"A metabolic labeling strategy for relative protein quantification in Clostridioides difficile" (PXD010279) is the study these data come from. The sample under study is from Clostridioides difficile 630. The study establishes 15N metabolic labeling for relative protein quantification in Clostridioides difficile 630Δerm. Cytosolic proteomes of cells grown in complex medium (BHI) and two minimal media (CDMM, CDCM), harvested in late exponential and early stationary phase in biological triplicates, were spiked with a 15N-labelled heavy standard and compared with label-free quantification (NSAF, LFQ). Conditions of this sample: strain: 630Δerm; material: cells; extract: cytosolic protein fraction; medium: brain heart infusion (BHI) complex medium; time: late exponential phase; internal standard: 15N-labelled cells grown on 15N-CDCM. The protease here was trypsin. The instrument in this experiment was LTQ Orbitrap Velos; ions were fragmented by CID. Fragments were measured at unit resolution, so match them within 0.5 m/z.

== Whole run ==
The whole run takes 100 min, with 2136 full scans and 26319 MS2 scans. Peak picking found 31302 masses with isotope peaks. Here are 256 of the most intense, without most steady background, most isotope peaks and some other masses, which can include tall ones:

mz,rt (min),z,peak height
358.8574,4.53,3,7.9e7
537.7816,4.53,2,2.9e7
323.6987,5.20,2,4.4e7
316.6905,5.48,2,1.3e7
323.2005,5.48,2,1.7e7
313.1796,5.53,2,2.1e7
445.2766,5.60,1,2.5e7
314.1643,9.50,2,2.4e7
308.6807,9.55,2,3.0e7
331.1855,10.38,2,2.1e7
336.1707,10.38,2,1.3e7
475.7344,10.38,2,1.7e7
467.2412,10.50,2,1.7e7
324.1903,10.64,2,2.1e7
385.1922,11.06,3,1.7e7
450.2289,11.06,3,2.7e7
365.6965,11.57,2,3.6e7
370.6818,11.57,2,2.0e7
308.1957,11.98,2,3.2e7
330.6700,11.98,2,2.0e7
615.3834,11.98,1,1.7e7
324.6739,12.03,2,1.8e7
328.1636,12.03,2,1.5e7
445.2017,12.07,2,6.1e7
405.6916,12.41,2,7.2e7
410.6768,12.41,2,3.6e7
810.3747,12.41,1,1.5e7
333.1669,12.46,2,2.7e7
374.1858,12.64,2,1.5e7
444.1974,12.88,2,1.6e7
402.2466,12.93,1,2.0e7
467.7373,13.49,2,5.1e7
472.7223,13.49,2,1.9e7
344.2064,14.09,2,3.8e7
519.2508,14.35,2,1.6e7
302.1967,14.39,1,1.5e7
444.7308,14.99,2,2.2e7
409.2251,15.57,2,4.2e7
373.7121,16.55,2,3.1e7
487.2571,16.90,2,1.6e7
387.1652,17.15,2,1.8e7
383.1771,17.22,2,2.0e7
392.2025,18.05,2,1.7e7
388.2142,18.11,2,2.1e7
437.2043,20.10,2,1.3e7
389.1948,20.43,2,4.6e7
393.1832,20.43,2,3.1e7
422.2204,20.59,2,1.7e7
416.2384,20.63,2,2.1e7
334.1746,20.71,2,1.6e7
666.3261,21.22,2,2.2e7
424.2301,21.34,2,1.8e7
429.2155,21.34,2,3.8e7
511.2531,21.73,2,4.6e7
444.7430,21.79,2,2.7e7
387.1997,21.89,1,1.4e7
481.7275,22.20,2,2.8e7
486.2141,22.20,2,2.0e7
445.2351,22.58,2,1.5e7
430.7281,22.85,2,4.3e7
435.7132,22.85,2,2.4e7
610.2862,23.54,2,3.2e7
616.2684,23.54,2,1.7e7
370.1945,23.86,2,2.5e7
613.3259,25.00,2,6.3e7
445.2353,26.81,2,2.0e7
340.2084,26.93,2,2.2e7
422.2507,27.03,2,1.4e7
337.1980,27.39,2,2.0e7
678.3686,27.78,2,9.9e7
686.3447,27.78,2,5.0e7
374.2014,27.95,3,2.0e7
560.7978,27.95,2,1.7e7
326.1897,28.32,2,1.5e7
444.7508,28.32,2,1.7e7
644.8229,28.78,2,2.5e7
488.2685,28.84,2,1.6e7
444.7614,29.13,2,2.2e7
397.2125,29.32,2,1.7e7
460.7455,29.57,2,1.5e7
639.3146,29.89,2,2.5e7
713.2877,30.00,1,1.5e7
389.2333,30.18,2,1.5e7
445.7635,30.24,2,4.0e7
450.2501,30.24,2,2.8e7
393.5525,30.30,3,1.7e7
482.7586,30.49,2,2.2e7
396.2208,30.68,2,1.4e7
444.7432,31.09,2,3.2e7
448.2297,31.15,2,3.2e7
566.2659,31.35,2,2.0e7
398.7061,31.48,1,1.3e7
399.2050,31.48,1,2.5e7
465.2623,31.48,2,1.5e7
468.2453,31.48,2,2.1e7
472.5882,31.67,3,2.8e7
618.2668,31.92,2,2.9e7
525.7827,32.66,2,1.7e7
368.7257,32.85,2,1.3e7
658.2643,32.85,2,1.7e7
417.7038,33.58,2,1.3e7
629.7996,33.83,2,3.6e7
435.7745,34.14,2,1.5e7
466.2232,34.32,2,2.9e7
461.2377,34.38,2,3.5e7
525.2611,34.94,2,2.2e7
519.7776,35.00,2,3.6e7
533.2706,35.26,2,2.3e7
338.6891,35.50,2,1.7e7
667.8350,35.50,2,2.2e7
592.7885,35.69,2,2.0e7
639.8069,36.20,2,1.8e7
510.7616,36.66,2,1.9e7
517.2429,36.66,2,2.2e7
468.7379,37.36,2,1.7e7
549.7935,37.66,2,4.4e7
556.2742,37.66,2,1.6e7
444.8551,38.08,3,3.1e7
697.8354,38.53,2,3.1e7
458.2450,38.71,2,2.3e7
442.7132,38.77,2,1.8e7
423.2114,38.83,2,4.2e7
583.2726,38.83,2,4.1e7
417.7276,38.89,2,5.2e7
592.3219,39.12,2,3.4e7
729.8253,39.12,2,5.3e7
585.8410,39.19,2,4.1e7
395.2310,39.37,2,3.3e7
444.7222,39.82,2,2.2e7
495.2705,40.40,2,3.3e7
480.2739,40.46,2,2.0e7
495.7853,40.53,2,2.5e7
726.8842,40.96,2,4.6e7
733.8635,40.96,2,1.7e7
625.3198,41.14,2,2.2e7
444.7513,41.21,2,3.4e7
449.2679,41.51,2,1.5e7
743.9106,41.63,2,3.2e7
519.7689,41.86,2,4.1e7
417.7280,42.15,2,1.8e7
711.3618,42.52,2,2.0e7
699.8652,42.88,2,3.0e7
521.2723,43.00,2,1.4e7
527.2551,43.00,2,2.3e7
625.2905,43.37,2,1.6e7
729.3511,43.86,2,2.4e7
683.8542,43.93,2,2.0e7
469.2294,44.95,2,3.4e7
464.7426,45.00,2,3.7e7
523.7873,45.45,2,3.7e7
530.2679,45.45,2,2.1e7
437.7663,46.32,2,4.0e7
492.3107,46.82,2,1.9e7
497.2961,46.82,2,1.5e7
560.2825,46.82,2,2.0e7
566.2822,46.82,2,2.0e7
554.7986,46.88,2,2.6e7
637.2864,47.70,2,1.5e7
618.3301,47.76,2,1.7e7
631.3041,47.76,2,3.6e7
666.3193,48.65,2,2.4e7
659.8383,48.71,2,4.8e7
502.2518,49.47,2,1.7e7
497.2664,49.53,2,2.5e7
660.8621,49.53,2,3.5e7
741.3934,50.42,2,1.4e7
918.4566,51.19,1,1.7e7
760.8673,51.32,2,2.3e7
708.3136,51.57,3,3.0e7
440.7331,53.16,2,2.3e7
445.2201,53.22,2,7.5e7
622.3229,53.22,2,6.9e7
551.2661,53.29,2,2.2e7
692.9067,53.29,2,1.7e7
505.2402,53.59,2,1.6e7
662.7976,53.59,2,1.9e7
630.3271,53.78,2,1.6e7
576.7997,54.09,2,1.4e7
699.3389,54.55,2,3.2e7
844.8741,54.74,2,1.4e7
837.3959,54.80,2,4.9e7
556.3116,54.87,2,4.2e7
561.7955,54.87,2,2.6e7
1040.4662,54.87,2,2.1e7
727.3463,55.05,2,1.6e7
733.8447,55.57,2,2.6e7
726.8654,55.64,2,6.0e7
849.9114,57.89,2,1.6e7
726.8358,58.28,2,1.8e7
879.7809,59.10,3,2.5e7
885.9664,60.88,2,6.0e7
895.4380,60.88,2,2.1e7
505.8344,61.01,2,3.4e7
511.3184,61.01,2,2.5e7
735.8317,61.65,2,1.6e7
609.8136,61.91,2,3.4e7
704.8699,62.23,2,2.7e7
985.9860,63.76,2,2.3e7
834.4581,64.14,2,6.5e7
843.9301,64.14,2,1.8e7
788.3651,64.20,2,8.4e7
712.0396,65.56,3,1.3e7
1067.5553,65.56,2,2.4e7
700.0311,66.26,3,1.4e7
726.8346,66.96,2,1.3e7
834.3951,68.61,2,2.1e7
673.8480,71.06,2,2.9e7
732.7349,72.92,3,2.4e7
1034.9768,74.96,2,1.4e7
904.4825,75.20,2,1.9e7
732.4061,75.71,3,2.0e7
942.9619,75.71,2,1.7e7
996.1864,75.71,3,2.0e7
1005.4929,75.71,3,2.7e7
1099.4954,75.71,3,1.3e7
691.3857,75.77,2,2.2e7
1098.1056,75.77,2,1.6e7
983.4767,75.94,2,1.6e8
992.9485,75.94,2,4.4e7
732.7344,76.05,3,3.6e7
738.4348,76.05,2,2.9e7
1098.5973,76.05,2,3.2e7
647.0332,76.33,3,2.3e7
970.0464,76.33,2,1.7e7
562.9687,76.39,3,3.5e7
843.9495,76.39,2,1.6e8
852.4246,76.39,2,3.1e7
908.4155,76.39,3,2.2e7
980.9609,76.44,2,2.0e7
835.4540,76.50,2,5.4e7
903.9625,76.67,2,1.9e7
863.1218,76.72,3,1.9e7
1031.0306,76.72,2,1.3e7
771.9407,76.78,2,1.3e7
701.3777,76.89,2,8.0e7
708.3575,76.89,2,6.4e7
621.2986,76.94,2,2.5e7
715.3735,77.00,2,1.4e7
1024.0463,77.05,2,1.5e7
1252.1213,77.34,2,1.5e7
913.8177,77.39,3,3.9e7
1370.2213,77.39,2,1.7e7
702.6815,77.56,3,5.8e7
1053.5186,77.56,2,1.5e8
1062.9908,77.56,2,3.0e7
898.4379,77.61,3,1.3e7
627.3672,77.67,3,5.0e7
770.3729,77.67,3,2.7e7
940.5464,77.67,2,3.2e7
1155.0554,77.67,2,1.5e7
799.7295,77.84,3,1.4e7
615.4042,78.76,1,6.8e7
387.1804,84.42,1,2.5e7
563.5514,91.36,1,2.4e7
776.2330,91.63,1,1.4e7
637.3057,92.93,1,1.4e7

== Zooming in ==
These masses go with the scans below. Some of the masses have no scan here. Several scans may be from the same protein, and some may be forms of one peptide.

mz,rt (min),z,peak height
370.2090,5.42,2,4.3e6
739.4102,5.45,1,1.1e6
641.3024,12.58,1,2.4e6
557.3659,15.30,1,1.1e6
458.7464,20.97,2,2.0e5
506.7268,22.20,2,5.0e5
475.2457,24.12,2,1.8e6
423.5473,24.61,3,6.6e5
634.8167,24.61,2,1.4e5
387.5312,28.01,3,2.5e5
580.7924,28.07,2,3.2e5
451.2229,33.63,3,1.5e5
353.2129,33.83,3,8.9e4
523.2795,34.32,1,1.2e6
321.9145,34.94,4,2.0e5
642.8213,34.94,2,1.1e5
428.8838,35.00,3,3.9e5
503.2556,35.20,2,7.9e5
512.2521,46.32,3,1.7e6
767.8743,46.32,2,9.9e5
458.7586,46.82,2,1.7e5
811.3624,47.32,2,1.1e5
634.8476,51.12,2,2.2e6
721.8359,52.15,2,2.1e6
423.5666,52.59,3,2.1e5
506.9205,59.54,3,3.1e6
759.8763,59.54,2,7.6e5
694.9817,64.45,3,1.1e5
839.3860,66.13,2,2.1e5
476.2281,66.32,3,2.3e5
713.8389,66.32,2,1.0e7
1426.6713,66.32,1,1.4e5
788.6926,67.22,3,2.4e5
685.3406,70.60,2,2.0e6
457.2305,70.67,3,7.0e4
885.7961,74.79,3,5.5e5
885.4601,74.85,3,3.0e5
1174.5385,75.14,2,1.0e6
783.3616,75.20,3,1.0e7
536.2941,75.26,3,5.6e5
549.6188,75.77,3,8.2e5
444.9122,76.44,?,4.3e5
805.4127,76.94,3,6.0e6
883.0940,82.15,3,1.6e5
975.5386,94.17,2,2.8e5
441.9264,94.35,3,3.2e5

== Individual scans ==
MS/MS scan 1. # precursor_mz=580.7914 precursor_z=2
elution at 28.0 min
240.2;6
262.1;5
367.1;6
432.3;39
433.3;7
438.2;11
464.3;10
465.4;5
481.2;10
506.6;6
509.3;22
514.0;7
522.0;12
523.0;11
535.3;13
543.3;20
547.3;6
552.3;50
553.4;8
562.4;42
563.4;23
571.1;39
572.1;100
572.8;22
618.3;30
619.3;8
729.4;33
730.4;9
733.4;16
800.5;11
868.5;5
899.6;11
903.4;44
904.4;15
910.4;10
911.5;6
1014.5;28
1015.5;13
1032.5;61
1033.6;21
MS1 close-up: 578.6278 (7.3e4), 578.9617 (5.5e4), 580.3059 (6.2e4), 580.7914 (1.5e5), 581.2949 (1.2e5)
Identified fragments:
262.1	y2 +DK
432.3	y4 +GL
547.3	y5 +D
618.3	y6 +A
733.4	y7 +D
367.1	y7^2+
903.4	y9 +GL
1032.5	y10 +E
543.3	b5
729.4	b7 +AD
899.6	b9 +GL
1014.5	b10 +D
240.2	b2-18
572.1	precursor-18^2+
572.8	precursor-17^2+
433.3	y4 M+1
619.3	y6 M+1
730.4	b7 M+1
904.4	y9 M+1
1015.5	b10 M+1
1033.6	y10 M+1
Suggested sequence: KEGLDADGLDK
How sure: 0.99
Not ruled out: none

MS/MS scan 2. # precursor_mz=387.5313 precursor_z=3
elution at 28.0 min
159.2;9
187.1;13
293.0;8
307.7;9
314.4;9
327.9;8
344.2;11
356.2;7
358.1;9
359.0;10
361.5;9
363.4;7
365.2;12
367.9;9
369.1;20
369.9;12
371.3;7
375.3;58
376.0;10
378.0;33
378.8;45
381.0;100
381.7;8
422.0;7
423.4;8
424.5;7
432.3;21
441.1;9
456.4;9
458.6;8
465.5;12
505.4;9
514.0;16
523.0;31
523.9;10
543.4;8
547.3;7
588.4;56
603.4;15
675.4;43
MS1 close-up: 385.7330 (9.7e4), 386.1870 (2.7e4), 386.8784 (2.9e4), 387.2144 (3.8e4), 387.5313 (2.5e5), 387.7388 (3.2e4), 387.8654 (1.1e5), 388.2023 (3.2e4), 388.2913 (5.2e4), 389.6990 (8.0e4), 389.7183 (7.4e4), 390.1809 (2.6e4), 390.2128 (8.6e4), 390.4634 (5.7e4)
Same neutral mass as scan 1, at another charge and at about the same time. Shared peaks include that scan's b5, y4 and y5.
Identified fragments:
375.3	y3 +LDK
432.3	y4 +G
547.3	y5 +D
543.4	b5
307.7	b6^2+ +A
365.2	b7^2+ +D
356.2	b7-18^2+
381.7	precursor-18^3+
Suggested sequence: KEGLDADGLDK
How sure: 0.95
Not ruled out: none

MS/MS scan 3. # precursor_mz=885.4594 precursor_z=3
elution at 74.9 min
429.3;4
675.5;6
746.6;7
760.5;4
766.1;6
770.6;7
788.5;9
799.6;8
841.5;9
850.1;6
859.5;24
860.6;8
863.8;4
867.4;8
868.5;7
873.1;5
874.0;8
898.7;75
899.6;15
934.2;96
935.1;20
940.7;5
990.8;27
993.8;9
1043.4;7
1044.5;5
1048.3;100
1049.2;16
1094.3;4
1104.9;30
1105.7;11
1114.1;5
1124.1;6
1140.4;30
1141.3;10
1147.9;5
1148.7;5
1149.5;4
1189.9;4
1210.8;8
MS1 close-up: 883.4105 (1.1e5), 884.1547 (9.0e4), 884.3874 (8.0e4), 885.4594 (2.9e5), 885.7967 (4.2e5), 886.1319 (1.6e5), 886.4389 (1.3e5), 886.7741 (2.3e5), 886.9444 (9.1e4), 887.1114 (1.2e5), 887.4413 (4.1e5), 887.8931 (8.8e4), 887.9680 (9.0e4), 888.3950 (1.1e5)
Identified fragments:
799.6	y16^2+
850.1	y17^2+ +T
898.7	y18^2+ +P
934.2	y19^2+ +A
990.8	y20^2+ +I
1048.3	y21^2+ +D
1104.9	y22^2+ +I
1140.4	y23^2+ +A
1189.9	y24^2+ +V
675.5	b6
788.5	b7 +I
859.5	b8 +A
429.3	b4-18
770.6	b7-18
860.6	b8 M+1
Suggested sequence: EFVAIDIAPTGPSQTSSEHGVTIVAK
How sure: 0.90
Not ruled out: none

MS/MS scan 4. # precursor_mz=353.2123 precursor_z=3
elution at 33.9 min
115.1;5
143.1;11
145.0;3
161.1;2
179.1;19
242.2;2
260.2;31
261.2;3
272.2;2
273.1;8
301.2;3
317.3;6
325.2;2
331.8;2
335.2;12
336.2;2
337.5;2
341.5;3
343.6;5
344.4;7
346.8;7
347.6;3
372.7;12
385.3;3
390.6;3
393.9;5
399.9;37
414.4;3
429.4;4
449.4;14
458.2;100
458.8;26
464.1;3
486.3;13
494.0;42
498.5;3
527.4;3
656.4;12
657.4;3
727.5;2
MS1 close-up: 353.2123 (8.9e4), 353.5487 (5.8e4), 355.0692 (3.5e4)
Identified fragments:
260.2	y2 +IK
393.9	y7^2+
458.2	y8^2+ +E
494.0	y9^2+ +A
143.1	b2 +AA
272.2	b3 +E
498.5	b5 +IL
399.9	b8^2+ +GKD
242.2	y2-18
486.3	y4-17
656.4	y6-17
449.4	y8-18^2+
115.1	a2
657.4	y6-17 M+1
Suggested sequence: AAEILGKDIK
How sure: 0.99
Not ruled out: none

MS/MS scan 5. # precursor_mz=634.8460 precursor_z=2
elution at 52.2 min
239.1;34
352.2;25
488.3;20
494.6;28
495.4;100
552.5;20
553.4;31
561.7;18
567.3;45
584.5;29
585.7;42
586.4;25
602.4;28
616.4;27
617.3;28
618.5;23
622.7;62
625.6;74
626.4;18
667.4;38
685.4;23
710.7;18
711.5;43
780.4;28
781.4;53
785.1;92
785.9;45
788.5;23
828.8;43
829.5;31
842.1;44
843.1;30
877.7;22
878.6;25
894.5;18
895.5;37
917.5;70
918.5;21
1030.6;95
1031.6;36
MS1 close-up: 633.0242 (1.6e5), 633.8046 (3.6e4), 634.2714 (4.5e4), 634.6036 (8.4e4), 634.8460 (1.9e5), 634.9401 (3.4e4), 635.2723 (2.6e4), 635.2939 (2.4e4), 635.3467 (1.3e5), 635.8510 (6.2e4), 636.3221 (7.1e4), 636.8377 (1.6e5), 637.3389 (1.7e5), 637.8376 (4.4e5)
Identified fragments:
788.5	y7
917.5	y8 +E
1030.6	y9 +I
584.5	y10^2+ +H
239.1	b2 +TH
352.2	b3 +I
552.5	b5 +EA
586.4	y5-18
625.6	precursor-18^2+
918.5	y8 M+1
1031.6	y9 M+1
Suggested sequence: THIEAIENTLK
How sure: 0.99
Not ruled out: none

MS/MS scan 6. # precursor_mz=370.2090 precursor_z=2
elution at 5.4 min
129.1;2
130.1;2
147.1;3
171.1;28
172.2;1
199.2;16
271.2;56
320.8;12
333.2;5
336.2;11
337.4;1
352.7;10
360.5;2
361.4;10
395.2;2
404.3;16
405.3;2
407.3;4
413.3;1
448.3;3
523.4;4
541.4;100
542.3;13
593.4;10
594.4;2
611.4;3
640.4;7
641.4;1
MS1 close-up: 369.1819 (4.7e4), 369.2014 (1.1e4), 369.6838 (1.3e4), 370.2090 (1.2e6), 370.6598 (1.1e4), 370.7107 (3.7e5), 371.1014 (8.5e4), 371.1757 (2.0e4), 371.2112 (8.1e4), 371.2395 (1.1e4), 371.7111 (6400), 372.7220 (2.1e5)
Identified fragments:
147.1	y1 +K
333.2	y3 +GE
404.3	y4 +A
541.4	y5 +H
271.2	y5^2+
640.4	y6 +V
320.8	y6^2+
199.2	b2 +VV
336.2	b3 +H
407.3	b4 +A
593.4	b6 +GE
129.1	y1-18
523.4	y5-18
171.1	a2
361.4	precursor-18^2+
405.3	y4 M+1
542.3	y5 M+1
594.4	b6 M+1
641.4	y6 M+1
Suggested sequence: VVHAGEK
How sure: 0.99
Not ruled out: none

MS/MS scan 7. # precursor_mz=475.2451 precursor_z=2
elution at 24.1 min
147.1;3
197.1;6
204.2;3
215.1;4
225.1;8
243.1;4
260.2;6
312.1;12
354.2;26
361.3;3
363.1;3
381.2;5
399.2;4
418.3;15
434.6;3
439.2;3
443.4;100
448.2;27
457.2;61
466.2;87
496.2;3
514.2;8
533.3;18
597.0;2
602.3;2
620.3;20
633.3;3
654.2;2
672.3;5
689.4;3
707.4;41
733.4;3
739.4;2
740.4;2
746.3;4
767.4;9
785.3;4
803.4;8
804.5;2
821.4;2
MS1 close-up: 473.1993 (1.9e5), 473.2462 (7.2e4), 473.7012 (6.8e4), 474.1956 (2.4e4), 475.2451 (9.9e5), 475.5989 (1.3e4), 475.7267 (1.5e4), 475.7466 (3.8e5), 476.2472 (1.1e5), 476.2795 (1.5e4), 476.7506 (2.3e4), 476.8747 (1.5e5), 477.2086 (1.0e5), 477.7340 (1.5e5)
Identified fragments:
147.1	y1 +K
260.2	y2 +L
361.3	y3 +T
418.3	y4 +G
533.3	y5 +D
620.3	y6 +S
707.4	y7 +S
354.2	y7^2+
602.3	y6-18
689.4	y7-18
225.1	b2-18
312.1	b3-18
399.2	b4-18
514.2	b5-18
672.3	b7-18
785.3	b8-18
215.1	a2
466.2	precursor-18^2+
Suggested sequence: EISSDGTLK
How sure: 0.99
Not ruled out: none

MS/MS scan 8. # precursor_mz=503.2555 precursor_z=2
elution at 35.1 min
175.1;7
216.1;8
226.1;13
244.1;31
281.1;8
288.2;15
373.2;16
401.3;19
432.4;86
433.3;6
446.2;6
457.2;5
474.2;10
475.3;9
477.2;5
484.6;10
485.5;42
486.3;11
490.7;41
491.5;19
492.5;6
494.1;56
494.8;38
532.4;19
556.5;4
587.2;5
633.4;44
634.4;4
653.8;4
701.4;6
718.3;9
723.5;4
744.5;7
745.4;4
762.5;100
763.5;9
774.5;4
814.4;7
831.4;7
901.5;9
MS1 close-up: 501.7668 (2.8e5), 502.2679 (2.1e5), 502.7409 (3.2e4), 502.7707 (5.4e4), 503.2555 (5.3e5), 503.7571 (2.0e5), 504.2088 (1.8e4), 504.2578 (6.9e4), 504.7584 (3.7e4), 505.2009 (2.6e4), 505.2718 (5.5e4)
Identified fragments:
175.1	y1 +R
288.2	y2 +I
401.3	y3 +I
532.4	y4 +M
633.4	y5 +T
762.5	y6 +E
244.1	b2 +NE
373.2	b3 +E
474.2	b4 +T
718.3	b6 +MI
831.4	b7 +I
744.5	y6-18
226.1	b2-18
457.2	b4-17
587.2	b5-18
701.4	b6-17
814.4	b7-17
216.1	a2
494.1	precursor-18^2+
634.4	y5 M+1
763.5	y6 M+1
Suggested sequence: NEETMIIR
How sure: 0.99
Not ruled out: none

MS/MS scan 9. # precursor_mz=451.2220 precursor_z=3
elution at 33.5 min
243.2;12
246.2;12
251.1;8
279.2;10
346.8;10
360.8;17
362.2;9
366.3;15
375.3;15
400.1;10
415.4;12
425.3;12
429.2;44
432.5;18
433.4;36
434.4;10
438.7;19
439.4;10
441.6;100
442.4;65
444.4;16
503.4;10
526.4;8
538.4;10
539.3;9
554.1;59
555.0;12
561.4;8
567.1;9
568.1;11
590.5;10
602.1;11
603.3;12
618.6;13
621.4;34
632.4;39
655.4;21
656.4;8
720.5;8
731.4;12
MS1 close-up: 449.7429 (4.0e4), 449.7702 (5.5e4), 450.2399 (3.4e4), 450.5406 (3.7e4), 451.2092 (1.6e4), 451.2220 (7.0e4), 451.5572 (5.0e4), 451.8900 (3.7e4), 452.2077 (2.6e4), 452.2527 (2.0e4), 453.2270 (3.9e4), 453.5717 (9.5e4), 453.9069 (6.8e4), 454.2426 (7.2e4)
Identified fragments:
375.3	y3 +PMK
503.4	y4 +Q
632.4	y5 +E
731.4	y6 +V
366.3	y6^2+
561.4	y9^2+ +KYV
621.4	b5
720.5	b6 +V
360.8	b6^2+
425.3	b7^2+ +E
603.3	b10^2+ or b5-18
Suggested sequence: DDKYVVEQPMK
How sure: 0.99
Not ruled out: none

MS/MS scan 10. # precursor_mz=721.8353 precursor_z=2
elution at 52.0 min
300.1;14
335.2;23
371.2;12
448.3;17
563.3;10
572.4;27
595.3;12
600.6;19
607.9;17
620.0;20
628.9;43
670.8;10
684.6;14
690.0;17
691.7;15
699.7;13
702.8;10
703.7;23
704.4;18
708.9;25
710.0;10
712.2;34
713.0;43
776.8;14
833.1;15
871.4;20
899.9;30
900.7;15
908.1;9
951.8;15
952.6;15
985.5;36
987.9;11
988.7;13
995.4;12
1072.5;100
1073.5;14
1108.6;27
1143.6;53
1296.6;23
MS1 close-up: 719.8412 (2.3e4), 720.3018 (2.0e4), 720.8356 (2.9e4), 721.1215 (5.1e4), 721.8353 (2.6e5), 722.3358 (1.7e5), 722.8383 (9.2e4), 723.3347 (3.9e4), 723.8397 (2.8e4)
Identified fragments:
335.2	y3 +GMK
448.3	y4 +L
595.3	y5 +F
871.4	y7 +M(ox)E
985.5	y8 +N
1072.5	y9 +S
1143.6	y10 +A
628.9	y11^2+ +I
300.1	b3 +ADI
371.2	b4 +A
572.4	b6 +SN
995.4	b9 +M(ox)EF
1108.6	b10 +L
1296.6	b12 +GM
620.0	y11-18^2+
713.0	precursor-18^2+
1073.5	y9 M+1
Suggested sequence: ADIASNM(ox)EFLGMK
How sure: 0.99
Not ruled out: none

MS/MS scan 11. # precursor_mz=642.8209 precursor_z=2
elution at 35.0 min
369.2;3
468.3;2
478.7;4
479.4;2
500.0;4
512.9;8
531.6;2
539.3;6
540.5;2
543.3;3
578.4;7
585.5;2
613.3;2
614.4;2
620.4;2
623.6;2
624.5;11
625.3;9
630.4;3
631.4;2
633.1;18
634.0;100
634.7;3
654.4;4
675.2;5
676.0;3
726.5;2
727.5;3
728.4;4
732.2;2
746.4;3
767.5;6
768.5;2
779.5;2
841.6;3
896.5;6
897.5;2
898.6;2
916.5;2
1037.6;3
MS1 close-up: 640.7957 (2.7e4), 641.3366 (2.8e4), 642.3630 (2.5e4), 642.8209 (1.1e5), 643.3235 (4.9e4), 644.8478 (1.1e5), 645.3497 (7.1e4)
Identified fragments:
369.2	y3 +GHR
468.3	y4 +V
539.3	y5 +A
654.4	y6 +D
767.5	y7 +I
896.5	y8 +E
512.9	y9^2+ +K
578.4	y10^2+ +M
746.4	b6
916.5	b8 +AV
613.3	b5-18
728.4	b6-18
634.0	precursor-18^2+
540.5	y5 M+1
768.5	y7 M+1
897.5	y8 M+1
Suggested sequence: EMKEIDAVGHR
How sure: 0.99
Not ruled out: none

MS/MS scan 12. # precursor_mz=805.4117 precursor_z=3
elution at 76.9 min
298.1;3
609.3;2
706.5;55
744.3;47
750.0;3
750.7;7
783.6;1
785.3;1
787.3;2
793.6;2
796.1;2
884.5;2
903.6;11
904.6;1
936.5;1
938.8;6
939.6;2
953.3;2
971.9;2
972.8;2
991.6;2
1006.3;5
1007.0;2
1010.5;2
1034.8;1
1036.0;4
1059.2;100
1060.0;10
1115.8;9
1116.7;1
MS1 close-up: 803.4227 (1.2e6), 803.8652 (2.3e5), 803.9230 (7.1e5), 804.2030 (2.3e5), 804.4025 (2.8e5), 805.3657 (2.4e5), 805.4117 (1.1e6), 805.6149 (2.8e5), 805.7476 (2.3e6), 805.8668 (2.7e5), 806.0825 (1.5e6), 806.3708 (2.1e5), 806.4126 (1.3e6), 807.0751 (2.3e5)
Identified fragments:
903.6	y16^2+
1010.5	y18^2+ +DV
1059.2	y19^2+ +P
1115.8	y20^2+ +L
744.3	y20^3+
298.1	b3 +AIL
706.5	y19^3+ or b7
Suggested sequence: AILPDVPMVGVFDTAFHQTMPK
How sure: 0.90
Not ruled out: none

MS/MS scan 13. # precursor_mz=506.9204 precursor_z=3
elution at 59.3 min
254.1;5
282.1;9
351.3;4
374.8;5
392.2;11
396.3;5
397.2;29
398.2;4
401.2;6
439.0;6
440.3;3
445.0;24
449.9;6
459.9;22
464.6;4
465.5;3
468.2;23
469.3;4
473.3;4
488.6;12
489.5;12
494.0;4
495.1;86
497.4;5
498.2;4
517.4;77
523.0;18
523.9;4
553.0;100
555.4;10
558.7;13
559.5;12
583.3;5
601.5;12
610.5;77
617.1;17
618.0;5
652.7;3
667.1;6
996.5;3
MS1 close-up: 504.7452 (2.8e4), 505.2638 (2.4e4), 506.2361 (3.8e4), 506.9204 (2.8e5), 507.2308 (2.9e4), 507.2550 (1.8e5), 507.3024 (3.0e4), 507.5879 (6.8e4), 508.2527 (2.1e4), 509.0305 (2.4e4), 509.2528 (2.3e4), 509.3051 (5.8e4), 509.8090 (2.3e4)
Identified fragments:
392.2	y3 +MNK
374.8	y6^2+ +DKL
459.9	y8^2+ +GL
517.4	y9^2+ +D
553.0	y10^2+ +A
610.5	y11^2+ +D
667.1	y12^2+ +L
445.0	y12^3+
397.2	b4-18
468.2	b5-18
583.3	b6-18
996.5	b10-18
555.4	b11-18^2+
282.1	b3-18 or y7-18^3+
601.5	y11-18^2+ or b6
398.2	b4-18 M+1
469.3	b5-18 M+1
Suggested sequence: EGLDADGLDKLMNK
How sure: 0.99
Not ruled out: none

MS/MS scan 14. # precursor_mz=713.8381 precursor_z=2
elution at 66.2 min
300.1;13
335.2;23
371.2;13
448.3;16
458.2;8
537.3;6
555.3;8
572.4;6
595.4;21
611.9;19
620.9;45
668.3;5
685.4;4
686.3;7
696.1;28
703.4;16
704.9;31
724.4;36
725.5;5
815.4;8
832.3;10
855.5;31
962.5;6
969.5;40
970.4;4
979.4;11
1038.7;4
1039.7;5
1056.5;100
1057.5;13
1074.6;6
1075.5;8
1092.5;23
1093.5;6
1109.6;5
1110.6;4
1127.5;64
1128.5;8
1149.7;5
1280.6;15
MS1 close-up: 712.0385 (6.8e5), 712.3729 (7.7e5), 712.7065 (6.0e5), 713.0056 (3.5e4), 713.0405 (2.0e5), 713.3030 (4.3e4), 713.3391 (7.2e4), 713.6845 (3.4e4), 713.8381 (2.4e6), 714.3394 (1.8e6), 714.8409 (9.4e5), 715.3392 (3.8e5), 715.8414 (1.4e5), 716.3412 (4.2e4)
Relative to scan 10, this peptide measures about 15.99 Da lighter. The peaks in common include that scan's b3, b4, b6, y3, y4 and y5. Moved by the same mass: that scan's b9 to 979.4, b10 to 1092.5, b12 to 1280.6, y7 to 855.5, y8 to 969.5.
Identified fragments:
335.2	y3 +GMK
448.3	y4 +L
595.4	y5 +F
724.4	y6 +E
855.5	y7 +M
969.5	y8 +N
1056.5	y9 +S
1127.5	y10 +A
620.9	y11^2+ +I
300.1	b3 +ADI
371.2	b4 +A
458.2	b5 +S
572.4	b6 +N
703.4	b7 +M
832.3	b8 +E
979.4	b9 +F
1092.5	b10 +L
1149.7	b11 +G
1280.6	b12 +M
1109.6	y10-18
611.9	y11-18^2+
555.3	b6-17
685.4	b7-18
686.3	b7-17
815.4	b8-17
962.5	b9-17
1074.6	b10-18
1075.5	b10-17
704.9	precursor-18^2+
725.5	y6 M+1
970.4	y8 M+1
1057.5	y9 M+1
1093.5	b10 M+1
1128.5	y10 M+1
Suggested sequence: ADIASNMEFLGMK
How sure: 0.99
Not ruled out: none

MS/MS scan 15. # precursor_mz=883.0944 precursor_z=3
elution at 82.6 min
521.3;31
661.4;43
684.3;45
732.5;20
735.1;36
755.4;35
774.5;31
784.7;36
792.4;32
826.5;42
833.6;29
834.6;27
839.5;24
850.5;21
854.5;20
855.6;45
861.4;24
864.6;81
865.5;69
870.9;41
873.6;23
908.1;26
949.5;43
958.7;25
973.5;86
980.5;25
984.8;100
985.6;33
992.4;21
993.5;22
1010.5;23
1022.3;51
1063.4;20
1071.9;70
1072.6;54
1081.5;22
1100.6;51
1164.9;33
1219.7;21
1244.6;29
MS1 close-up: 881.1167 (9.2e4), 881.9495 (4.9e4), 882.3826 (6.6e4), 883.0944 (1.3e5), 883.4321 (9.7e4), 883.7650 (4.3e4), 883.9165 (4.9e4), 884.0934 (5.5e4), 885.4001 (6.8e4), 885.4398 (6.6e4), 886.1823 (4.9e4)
Identified fragments:
661.4	y7
732.5	y8 +A
833.6	y9 +T
980.5	y10 +F
735.1	b14^2+
784.7	b15^2+ +V
993.5	b19^2+
1022.3	b20^2+ +G
1071.9	b21^2+ +V
1164.9	b23^2+ +GE
Suggested sequence: YIGAYAAEMNGLDVVVFTAGVGEN(deam)GK as its M+1 isotope
How sure: 0.45
Not ruled out: none

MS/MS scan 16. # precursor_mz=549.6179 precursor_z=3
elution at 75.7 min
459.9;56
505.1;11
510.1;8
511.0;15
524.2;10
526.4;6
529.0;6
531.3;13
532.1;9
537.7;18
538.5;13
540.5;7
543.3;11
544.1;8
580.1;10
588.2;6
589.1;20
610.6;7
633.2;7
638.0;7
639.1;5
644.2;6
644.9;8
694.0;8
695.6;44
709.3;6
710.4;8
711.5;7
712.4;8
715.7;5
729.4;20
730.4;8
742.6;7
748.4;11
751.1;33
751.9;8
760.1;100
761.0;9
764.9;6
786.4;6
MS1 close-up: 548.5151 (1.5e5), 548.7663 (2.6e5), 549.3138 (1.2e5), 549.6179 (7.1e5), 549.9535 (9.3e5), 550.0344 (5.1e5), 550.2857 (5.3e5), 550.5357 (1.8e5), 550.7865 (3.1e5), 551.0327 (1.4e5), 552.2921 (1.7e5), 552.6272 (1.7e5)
Against scan 1, the neutral mass is about 486.26 Da heavier. Shared peaks include that scan's b5 and b7. Shifted by that mass: scan 1's y2 to 748.4 (y6 here).
Identified fragments:
748.4	y6
459.9	y8^2+ +GL
695.6	y13^2+
760.1	y14^2+ +E
543.3	b5
729.4	b7 +AD
786.4	b8 +G
694.0	b13^2+
751.1	b14^2+ +N
730.4	b7 M+1
Suggested sequence: KEGLDADGLDKLMNK
How sure: 0.99
Not ruled out: none

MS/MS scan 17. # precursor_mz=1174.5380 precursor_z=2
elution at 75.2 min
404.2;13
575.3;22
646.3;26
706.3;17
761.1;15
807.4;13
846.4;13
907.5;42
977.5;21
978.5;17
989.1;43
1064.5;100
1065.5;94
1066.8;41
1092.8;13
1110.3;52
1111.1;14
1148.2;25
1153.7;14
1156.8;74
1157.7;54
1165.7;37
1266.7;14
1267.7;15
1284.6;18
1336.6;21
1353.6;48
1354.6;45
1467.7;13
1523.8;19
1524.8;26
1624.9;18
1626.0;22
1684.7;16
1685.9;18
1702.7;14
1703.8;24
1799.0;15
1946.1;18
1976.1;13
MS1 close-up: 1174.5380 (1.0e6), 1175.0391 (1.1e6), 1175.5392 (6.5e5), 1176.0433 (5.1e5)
Identified fragments:
404.2	y4
646.3	y6 +IE
1064.5	y9 +FRD
1266.7	y11 +SD
1353.6	y12 +S
1523.8	y14 +GI
1624.9	y15 +T
1976.1	y18 +YGM
1066.8	y20^2+ +GV
1110.3	y21^2+ +S
1284.6	b13
1702.7	b16 +FRD
1336.6	y12-17
575.3	b6-18
706.3	b7-18
807.4	b8-18
977.5	b10-18
1684.7	b16-18
1165.7	precursor-18^2+
1354.6	y12 M+1
1626.0	y15 M+1
1685.9	b16-18 M+1
Suggested sequence: ESGVYGMTGISSDFRDIEDAAK
How sure: 0.99
Not ruled out: none

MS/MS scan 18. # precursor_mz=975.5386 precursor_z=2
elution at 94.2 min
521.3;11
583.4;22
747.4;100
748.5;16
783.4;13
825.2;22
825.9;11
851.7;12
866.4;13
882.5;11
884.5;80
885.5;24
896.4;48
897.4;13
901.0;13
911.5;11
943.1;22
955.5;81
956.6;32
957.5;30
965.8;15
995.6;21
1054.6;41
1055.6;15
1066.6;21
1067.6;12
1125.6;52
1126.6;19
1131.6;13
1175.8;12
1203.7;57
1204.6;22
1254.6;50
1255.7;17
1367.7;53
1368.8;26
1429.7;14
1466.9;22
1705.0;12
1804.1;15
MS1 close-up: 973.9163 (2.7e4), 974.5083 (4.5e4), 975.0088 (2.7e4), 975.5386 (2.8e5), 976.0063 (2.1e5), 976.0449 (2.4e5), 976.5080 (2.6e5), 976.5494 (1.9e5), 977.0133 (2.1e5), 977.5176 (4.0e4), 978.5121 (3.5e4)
Identified fragments:
521.3	y5
747.4	y7 +PE
884.5	y8 +H
955.5	y9 +A
1054.6	y10 +V
1125.6	y11 +A
1254.6	y12 +E
1367.7	y13 +L
1466.9	y14 +V
825.9	y16^2+ +AL
882.5	y17^2+ +I
583.4	b6
896.4	b9 +LEA
995.6	b10 +V
1066.6	b11 +A
1203.7	b12 +H
1429.7	b14 +PE
1705.0	b17 +FGA
1804.1	b18 +V
866.4	y8-18
748.5	y7 M+1
885.5	y8 M+1
897.4	b9 M+1
956.6	y9 M+1
1055.6	y10 M+1
1067.6	b11 M+1
1126.6	y11 M+1
1204.6	b12 M+1
1255.7	y12 M+1
1368.8	y13 M+1
Suggested sequence: DAIALVLEAVAHPEFGAVK
How sure: 0.99
Not ruled out: none

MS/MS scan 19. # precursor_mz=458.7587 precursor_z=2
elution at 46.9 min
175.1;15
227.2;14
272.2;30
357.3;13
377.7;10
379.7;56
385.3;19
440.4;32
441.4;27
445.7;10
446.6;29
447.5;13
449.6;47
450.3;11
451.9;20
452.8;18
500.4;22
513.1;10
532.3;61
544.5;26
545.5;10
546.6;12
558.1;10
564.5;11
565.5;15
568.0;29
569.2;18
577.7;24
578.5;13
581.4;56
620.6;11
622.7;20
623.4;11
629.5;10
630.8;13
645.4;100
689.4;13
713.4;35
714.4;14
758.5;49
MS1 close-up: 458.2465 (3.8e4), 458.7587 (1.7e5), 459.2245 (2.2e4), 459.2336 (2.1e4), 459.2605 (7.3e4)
Identified fragments:
175.1	y1 +R
532.3	y4 +DEI
645.4	y5 +L
758.5	y6 +I
379.7	y6^2+
272.2	b3 +SAI
385.3	b4 +L
500.4	b5 +D
357.3	a4
449.6	precursor-18^2+
Suggested sequence: SAILDEIR
How sure: 0.99
Not ruled out: none

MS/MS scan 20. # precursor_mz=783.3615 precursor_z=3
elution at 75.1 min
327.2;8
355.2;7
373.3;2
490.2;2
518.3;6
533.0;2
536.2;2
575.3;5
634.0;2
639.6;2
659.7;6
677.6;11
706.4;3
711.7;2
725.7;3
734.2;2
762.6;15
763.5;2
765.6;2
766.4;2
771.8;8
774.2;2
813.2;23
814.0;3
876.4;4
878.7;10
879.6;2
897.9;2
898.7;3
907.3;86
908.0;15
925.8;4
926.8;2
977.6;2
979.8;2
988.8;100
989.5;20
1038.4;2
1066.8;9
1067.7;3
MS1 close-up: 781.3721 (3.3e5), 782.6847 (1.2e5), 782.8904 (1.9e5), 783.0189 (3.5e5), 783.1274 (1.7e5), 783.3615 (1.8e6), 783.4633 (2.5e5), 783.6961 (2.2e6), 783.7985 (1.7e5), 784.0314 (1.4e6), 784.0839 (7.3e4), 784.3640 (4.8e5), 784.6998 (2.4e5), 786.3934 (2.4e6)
Identified fragments:
677.6	y12^2+
762.6	y14^2+ +GI
813.2	y15^2+ +T
878.7	y16^2+ +M
907.3	y17^2+ +G
988.8	y18^2+ +Y
1066.8	y20^2+ +GV
536.2	b5
897.9	y17-18^2+
355.2	b4-18
518.3	b5-18
575.3	b6-18
Suggested sequence: ESGVYGMTGISSDFRDIEDAAK
How sure: 0.99
Not ruled out: none

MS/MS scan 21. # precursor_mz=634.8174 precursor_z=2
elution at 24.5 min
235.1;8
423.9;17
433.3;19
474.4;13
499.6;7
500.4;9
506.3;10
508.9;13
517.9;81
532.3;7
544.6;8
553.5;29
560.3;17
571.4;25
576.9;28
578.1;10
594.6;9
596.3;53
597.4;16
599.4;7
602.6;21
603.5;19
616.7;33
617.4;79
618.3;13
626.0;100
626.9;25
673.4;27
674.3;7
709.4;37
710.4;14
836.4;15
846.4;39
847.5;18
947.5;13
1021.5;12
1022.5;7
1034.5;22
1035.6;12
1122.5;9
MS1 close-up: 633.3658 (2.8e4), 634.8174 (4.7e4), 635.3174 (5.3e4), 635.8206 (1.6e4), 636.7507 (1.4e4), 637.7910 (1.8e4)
Identified fragments:
433.3	y4
596.3	y5 +Y
709.4	y6 +I
846.4	y7 +H
423.9	y7^2+
947.5	y8 +T
474.4	y8^2+
1034.5	y9 +S
517.9	y9^2+
553.5	y10^2+ +A
235.1	b2 +YA
560.3	b5 +STH
673.4	b6 +I
836.4	b7 +Y
1021.5	b9 +GQ
1122.5	b10 +T
508.9	y9-18^2+
544.6	y10-18^2+
532.3	a5
626.0	precursor-18^2+
597.4	y5 M+1
674.3	b6 M+1
710.4	y6 M+1
847.5	y7 M+1
1022.5	b9 M+1
1035.6	y9 M+1
Suggested sequence: YASTHIYGQTK
How sure: 0.99
Not ruled out: none

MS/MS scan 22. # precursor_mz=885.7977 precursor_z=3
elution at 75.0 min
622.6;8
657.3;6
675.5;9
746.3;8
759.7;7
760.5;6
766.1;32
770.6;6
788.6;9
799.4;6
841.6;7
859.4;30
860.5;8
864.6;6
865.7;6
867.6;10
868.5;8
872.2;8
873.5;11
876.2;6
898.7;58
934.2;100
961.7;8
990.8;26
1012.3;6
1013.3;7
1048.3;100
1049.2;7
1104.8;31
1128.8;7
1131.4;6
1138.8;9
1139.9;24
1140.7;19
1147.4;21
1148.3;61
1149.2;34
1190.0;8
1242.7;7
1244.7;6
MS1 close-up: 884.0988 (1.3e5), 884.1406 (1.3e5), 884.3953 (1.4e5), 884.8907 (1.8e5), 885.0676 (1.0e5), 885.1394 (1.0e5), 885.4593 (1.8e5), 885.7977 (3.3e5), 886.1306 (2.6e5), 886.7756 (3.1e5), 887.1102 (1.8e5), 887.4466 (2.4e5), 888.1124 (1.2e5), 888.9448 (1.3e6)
Identified fragments:
898.7	y18^2+
934.2	y19^2+ +A
990.8	y20^2+ +I
1048.3	y21^2+ +D
1104.8	y22^2+ +I
1190.0	y24^2+ +VA
675.5	b6
788.6	b7 +I
859.4	b8 +A
1013.3	b20^2+
770.6	b7-18
860.5	b8 M+1
Suggested sequence: EFVAIDIAPTGPSQTSSEHGVTIVAK as its M+1 isotope
How sure: 0.90
Not ruled out: none

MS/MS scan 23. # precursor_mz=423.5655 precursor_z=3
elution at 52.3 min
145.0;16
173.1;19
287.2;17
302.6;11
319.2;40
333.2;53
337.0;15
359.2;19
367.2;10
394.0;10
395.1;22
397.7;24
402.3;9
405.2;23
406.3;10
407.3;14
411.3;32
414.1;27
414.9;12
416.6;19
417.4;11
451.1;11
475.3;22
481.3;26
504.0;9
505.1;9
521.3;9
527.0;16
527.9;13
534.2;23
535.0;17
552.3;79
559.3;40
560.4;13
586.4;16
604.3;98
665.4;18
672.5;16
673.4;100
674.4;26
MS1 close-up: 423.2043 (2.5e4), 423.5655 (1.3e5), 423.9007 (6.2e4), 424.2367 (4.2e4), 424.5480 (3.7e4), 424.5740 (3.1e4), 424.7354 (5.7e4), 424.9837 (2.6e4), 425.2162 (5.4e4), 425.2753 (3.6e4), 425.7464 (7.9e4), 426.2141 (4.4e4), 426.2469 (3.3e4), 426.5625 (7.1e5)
Identified fragments:
475.3	y4
604.3	y5 +E
302.6	y5^2+
359.2	y6^2+ +I
395.1	y7^2+ +A
481.3	b4
552.3	b5 +A
665.4	b6 +I
333.2	b6^2+
397.7	b7^2+ +E
Suggested sequence: THIEAIENTLK
How sure: 0.99
Not ruled out: none

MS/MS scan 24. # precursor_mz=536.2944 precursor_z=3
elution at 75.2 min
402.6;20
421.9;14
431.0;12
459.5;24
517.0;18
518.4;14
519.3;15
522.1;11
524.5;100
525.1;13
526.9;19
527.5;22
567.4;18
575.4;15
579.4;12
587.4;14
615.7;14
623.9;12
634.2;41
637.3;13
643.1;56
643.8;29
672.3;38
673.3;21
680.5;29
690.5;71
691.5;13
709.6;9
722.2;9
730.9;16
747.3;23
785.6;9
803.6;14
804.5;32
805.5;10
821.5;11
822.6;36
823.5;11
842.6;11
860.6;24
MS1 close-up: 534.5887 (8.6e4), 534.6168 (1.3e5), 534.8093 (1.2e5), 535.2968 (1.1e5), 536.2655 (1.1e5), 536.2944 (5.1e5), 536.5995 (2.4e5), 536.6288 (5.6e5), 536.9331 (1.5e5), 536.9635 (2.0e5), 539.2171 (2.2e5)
Identified fragments:
575.4	y5
690.5	y6 +D
803.6	y7 +L
860.6	y8 +G
431.0	y8^2+
634.2	b5
747.3	b6 +L
804.5	b7 +G
459.5	b8^2+ +L
517.0	b9^2+ +D
567.4	b10^2+ +T
623.9	b11^2+ +I
680.5	b12^2+ +L
402.6	y7^2+ or b7^2+
730.9	b13^2+ or y13-18^2+
691.5	y6 M+1
805.5	b7 M+1
Suggested sequence: KDFENLGLDTILTK
How sure: 0.99
Not ruled out: none

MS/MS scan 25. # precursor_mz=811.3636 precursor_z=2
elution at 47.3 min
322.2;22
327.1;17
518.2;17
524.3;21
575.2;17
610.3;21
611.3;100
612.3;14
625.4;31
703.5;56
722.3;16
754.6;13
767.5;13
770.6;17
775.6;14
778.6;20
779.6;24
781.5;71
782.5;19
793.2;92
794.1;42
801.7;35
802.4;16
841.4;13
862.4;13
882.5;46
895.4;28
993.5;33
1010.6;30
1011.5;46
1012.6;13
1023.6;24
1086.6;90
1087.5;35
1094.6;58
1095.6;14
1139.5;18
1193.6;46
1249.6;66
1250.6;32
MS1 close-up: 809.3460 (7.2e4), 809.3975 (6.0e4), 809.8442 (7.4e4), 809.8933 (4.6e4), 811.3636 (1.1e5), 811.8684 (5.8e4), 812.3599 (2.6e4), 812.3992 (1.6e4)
Identified fragments:
322.2	y2 +FR
524.3	y4 +SD
611.3	y5 +S
781.5	y7 +GI
882.5	y8 +T
1086.6	y10 +GM(ox)
1249.6	y11 +Y
625.4	y11^2+
703.5	y13^2+ +GV
841.4	b8
1011.5	b10 +GI
518.2	b5-18
575.2	b6-18
722.3	b7-18
993.5	b10-18
802.4	precursor-18^2+
612.3	y5 M+1
782.5	y7 M+1
1012.6	b10 M+1
1087.5	y10 M+1
1250.6	y11 M+1
Suggested sequence: ESGVYGM(ox)TGISSDFR
How sure: 0.99
Not ruled out: none

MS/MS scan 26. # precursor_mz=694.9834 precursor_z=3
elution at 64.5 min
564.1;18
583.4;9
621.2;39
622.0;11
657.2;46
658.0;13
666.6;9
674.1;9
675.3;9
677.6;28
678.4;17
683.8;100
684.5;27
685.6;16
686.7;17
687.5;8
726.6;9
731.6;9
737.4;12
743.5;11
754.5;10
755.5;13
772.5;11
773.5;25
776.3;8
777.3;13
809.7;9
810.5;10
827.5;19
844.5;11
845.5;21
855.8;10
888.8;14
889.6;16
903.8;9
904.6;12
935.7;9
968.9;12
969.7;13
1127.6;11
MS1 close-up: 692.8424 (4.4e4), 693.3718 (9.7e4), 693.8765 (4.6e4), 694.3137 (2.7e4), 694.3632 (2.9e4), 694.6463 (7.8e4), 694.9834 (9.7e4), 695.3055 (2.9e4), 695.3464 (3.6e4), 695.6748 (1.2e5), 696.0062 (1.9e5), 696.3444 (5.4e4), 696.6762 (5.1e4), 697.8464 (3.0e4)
Identified fragments: none
Suggested sequence: not identified

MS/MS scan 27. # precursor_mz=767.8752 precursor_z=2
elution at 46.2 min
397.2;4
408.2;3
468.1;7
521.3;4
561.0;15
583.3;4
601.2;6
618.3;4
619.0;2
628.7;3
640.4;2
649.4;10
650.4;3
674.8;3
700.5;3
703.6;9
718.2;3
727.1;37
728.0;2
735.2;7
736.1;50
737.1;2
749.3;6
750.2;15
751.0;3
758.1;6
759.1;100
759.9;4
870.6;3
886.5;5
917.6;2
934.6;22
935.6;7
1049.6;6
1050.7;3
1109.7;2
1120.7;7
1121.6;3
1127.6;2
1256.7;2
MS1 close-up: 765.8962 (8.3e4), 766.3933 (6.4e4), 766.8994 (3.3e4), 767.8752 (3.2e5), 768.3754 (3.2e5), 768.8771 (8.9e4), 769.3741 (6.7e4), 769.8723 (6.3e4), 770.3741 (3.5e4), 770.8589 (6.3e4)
Compared with scan 13, this peptide measures about 16.00 Da heavier. Moved by the same mass, divided by the ion's charge: scan 13's y3 to 408.2, y10^2+ to 561.0, y11^2+ to 618.3.
Identified fragments:
408.2	y3 +M(ox)NK
521.3	y4 +L
649.4	y5 +K
934.6	y8 +GLD
1049.6	y9 +D
1120.7	y10 +A
561.0	y10^2+
618.3	y11^2+ +D
703.6	y13^2+ +GL
601.2	b6
886.5	b9 +GLD
1127.6	b11 +KL
917.6	y8-17
397.2	b4-18
583.3	b6-18
640.4	b7-18
1109.7	b11-18
1256.7	b12-18
759.1	precursor-18^2+
650.4	y5 M+1
935.6	y8 M+1
1050.7	y9 M+1
1121.6	y10 M+1
Suggested sequence: EGLDADGLDKLM(ox)NK
How sure: 0.99
Not ruled out: none

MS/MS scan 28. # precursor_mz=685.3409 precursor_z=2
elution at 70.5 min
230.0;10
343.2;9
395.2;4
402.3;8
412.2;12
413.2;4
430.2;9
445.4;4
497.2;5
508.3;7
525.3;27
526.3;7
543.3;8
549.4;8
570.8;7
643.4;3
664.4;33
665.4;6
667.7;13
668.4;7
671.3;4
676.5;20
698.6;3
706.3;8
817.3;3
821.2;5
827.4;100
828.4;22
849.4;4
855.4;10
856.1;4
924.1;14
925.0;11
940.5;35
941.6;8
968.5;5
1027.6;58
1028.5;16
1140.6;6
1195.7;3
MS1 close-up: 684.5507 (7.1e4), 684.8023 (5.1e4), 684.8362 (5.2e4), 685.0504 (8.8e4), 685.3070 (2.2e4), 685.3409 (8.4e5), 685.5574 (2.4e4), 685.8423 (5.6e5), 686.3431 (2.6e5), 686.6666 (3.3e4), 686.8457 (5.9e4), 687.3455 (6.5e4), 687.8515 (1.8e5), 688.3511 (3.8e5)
Identified fragments:
402.3	y3 +NLR
549.4	y4 +F
664.4	y5 +D
827.4	y6 +Y
940.5	y7 +L
1027.6	y8 +S
1140.6	y9 +L
570.8	y9^2+
230.0	b2 +DN
343.2	b3 +L
430.2	b4 +S
543.3	b5 +L
706.3	b6 +Y
968.5	b8 +DF
1195.7	b10 +NL
412.2	b4-18
525.3	b5-18
676.5	precursor-18^2+
665.4	y5 M+1
828.4	y6 M+1
941.6	y7 M+1
1028.5	y8 M+1
Suggested sequence: DNLSLYDFNLR
How sure: 0.99
Not ruled out: none

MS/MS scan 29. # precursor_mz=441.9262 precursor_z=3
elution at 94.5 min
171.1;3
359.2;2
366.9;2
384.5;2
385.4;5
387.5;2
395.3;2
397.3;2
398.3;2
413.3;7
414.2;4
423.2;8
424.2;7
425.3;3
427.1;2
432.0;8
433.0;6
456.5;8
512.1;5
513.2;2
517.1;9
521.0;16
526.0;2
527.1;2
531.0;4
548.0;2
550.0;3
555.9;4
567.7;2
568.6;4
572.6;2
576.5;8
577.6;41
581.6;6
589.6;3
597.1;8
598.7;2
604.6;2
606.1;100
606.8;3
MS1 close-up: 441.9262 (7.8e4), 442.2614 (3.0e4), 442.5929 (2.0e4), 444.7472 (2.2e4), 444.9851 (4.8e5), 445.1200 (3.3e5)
Identified fragments:
521.0	y9^2+
577.6	y10^2+ +I
606.1	y11^2+ +G
171.1	b2 +IG
Suggested sequence: IGIEGSILKHEK
How sure: 0.99
Not ruled out: none

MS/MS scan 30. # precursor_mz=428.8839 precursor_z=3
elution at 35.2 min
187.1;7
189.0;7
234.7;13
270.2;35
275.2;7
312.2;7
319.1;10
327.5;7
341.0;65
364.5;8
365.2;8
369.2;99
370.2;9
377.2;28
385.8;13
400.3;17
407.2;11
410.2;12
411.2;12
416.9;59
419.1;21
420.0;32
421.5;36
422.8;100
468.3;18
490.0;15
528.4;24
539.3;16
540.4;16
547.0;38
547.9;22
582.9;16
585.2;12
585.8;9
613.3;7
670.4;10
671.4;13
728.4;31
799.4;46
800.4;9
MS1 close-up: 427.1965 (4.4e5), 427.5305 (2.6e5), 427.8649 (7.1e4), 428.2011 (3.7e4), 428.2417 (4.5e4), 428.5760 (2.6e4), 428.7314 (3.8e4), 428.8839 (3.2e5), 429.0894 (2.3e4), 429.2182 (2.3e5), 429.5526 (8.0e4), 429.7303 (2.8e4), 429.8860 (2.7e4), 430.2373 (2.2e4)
Same neutral mass as scan 11, at another charge and at about the same time. The peaks in common include scan 11's y3, y4 and y5.
Identified fragments:
312.2	y2 +HR
369.2	y3 +G
468.3	y4 +V
234.7	y4^2+
539.3	y5 +A
270.2	y5^2+
613.3	b5-18
400.3	b7-18^2+
547.0	b10-18^2+
370.2	y3 M+1
Suggested sequence: EMKEIDAVGHR
How sure: 0.99
Not ruled out: none

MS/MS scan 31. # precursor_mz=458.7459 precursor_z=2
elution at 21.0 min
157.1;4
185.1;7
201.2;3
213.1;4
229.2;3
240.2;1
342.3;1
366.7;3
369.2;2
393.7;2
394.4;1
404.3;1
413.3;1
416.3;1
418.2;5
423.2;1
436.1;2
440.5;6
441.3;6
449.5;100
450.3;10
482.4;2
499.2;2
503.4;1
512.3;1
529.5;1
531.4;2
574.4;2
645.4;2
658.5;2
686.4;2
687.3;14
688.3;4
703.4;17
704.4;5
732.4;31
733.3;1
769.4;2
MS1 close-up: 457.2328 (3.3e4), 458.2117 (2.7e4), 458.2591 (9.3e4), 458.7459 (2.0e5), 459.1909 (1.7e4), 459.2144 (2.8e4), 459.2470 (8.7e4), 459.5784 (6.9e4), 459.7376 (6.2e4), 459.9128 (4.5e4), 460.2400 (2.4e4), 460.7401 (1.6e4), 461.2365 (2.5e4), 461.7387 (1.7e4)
Identified fragments:
418.2	y3 +NER
645.4	y5 +NL
732.4	y6 +S
366.7	y6^2+
185.1	b2 +AI
499.2	b5 +SNL
449.5	precursor-18^2+
733.3	y6 M+1
Suggested sequence: AISNLNER
How sure: 0.99
Not ruled out: none

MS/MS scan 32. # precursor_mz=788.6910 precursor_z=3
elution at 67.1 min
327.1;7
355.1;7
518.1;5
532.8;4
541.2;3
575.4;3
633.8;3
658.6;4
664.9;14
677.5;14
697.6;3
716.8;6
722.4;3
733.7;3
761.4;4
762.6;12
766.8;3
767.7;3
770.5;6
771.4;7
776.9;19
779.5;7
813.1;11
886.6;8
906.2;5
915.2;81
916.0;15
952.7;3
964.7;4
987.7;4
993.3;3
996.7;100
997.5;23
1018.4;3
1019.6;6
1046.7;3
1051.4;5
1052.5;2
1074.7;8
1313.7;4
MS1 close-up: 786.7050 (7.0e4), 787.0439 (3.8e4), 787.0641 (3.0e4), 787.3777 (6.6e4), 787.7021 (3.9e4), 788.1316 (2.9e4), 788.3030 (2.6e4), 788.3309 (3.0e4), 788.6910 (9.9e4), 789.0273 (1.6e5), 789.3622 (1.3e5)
Compared with scan 20, the neutral mass is about 15.99 Da heavier. Recurring here: that scan's y12^2+, y14^2+ and y15^2+. Shifted by that mass, divided by the ion's charge: scan 20's y16^2+ to 886.6, y17^2+ to 915.2, y18^2+ to 996.7, y20^2+ to 1074.7.
Identified fragments:
761.4	y7
532.8	y9^2+ +FR
633.8	y11^2+ +SD
677.5	y12^2+ +S
762.6	y14^2+ +GI
813.1	y15^2+ +T
886.6	y16^2+ +M(ox)
915.2	y17^2+ +G
996.7	y18^2+ +Y
664.9	y18^3+
1074.7	y20^2+ +GV
716.8	y20^3+
355.1	b4-18
518.1	b5-18
575.4	b6-18
722.4	b7-18
Suggested sequence: ESGVYGM(ox)TGISSDFRDIEDAAK
How sure: 0.99
Not ruled out: none

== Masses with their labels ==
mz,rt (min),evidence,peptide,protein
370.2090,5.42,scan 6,VVHAGEK,ackA
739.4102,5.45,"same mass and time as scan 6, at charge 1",VVHAGEK,ackA
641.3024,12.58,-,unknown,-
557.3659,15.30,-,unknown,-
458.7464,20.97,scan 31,AISNLNER,fliA
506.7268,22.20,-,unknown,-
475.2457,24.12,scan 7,EISSDGTLK,"Glutamyl-aminopeptidase, M42 family (Q185U0)"
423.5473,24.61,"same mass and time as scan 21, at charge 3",YASTHIYGQTK,"Glutamyl-aminopeptidase, M42 family (Q185U0)"
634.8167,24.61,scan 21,YASTHIYGQTK,"Glutamyl-aminopeptidase, M42 family (Q185U0)"
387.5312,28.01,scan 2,KEGLDADGLDK,ackA
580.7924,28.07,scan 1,KEGLDADGLDK,ackA
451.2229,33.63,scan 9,DDKYVVEQPMK,ackA
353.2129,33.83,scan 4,AAEILGKDIK,ackA
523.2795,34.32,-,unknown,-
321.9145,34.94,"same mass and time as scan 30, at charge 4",EMKEIDAVGHR,ackA
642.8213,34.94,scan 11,EMKEIDAVGHR,ackA
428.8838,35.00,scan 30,EMKEIDAVGHR,ackA
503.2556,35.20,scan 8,NEETMIIR,"Glutamyl-aminopeptidase, M42 family (Q185U0)"
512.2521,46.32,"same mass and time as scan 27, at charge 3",EGLDADGLDKLM(ox)NK,ackA
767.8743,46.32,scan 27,EGLDADGLDKLM(ox)NK,ackA
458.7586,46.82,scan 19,SAILDEIR,fliA
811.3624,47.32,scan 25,ESGVYGM(ox)TGISSDFR,ackA
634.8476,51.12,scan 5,THIEAIENTLK,"Glutamyl-aminopeptidase, M42 family (Q185U0)"
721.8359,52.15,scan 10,ADIASNM(ox)EFLGMK,ackA
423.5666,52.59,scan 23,THIEAIENTLK,"Glutamyl-aminopeptidase, M42 family (Q185U0)"
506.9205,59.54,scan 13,EGLDADGLDKLMNK,ackA
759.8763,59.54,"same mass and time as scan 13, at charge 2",EGLDADGLDKLMNK,ackA
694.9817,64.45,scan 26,unknown,-
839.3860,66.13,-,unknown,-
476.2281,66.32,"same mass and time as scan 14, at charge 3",ADIASNMEFLGMK,ackA
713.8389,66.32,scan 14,ADIASNMEFLGMK,ackA
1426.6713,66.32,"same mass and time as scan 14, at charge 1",ADIASNMEFLGMK,ackA
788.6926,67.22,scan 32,ESGVYGM(ox)TGISSDFRDIEDAAK,ackA
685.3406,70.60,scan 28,DNLSLYDFNLR,"Glutamyl-aminopeptidase, M42 family (Q185U0)"
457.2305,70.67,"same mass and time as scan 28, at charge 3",DNLSLYDFNLR,"Glutamyl-aminopeptidase, M42 family (Q185U0)"
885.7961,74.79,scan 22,EFVAIDIAPTGPSQTSSEHGVTIVAK as its M+1 isotope,"Glutamyl-aminopeptidase, M42 family (Q185U0)"
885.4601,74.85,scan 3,EFVAIDIAPTGPSQTSSEHGVTIVAK,"Glutamyl-aminopeptidase, M42 family (Q185U0)"
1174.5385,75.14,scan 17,ESGVYGMTGISSDFRDIEDAAK,ackA
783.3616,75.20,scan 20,ESGVYGMTGISSDFRDIEDAAK,ackA
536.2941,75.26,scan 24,KDFENLGLDTILTK,"Glutamyl-aminopeptidase, M42 family (Q185U0)"
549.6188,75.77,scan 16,KEGLDADGLDKLMNK,ackA
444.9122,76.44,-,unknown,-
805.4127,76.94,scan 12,AILPDVPMVGVFDTAFHQTMPK,ackA
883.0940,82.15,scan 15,YIGAYAAEMNGLDVVVFTAGVGEN(deam)GK as its M+1 isotope (only a guess),"ackA, if the peptide is right"
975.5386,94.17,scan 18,DAIALVLEAVAHPEFGAVK,ackA
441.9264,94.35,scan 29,IGIEGSILKHEK,ackA

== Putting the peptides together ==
- Scans 1, 2, 4, 6, 9, 10, 11, 12, 13, 14, 16, 17, 18, 20, 25, 27, 29, 30 and 32: 13 peptides of Acetate kinase (ackA, Q18B36). These scans cover residues 34-45, 49-59, 63-99, 137-158, 192-201, 257-293 and 342-354 of its 398 residues. Scan 15 may belong here too.
- Scans 3, 5, 7, 8, 21, 22, 23, 24 and 28: 7 peptides of Glutamyl-aminopeptidase, M42 family (CD630_21520, Q185U0). These scans cover residues 34-47, 79-87, 122-132, 138-145, 237-273 and 327-337 of its 346 residues.
- Scans 19 and 31: 2 peptides of RNA polymerase sigma-28factor for flagellar operon (fliA, Q18D09). These scans cover residues 66-73 and 175-182 of its 233 residues.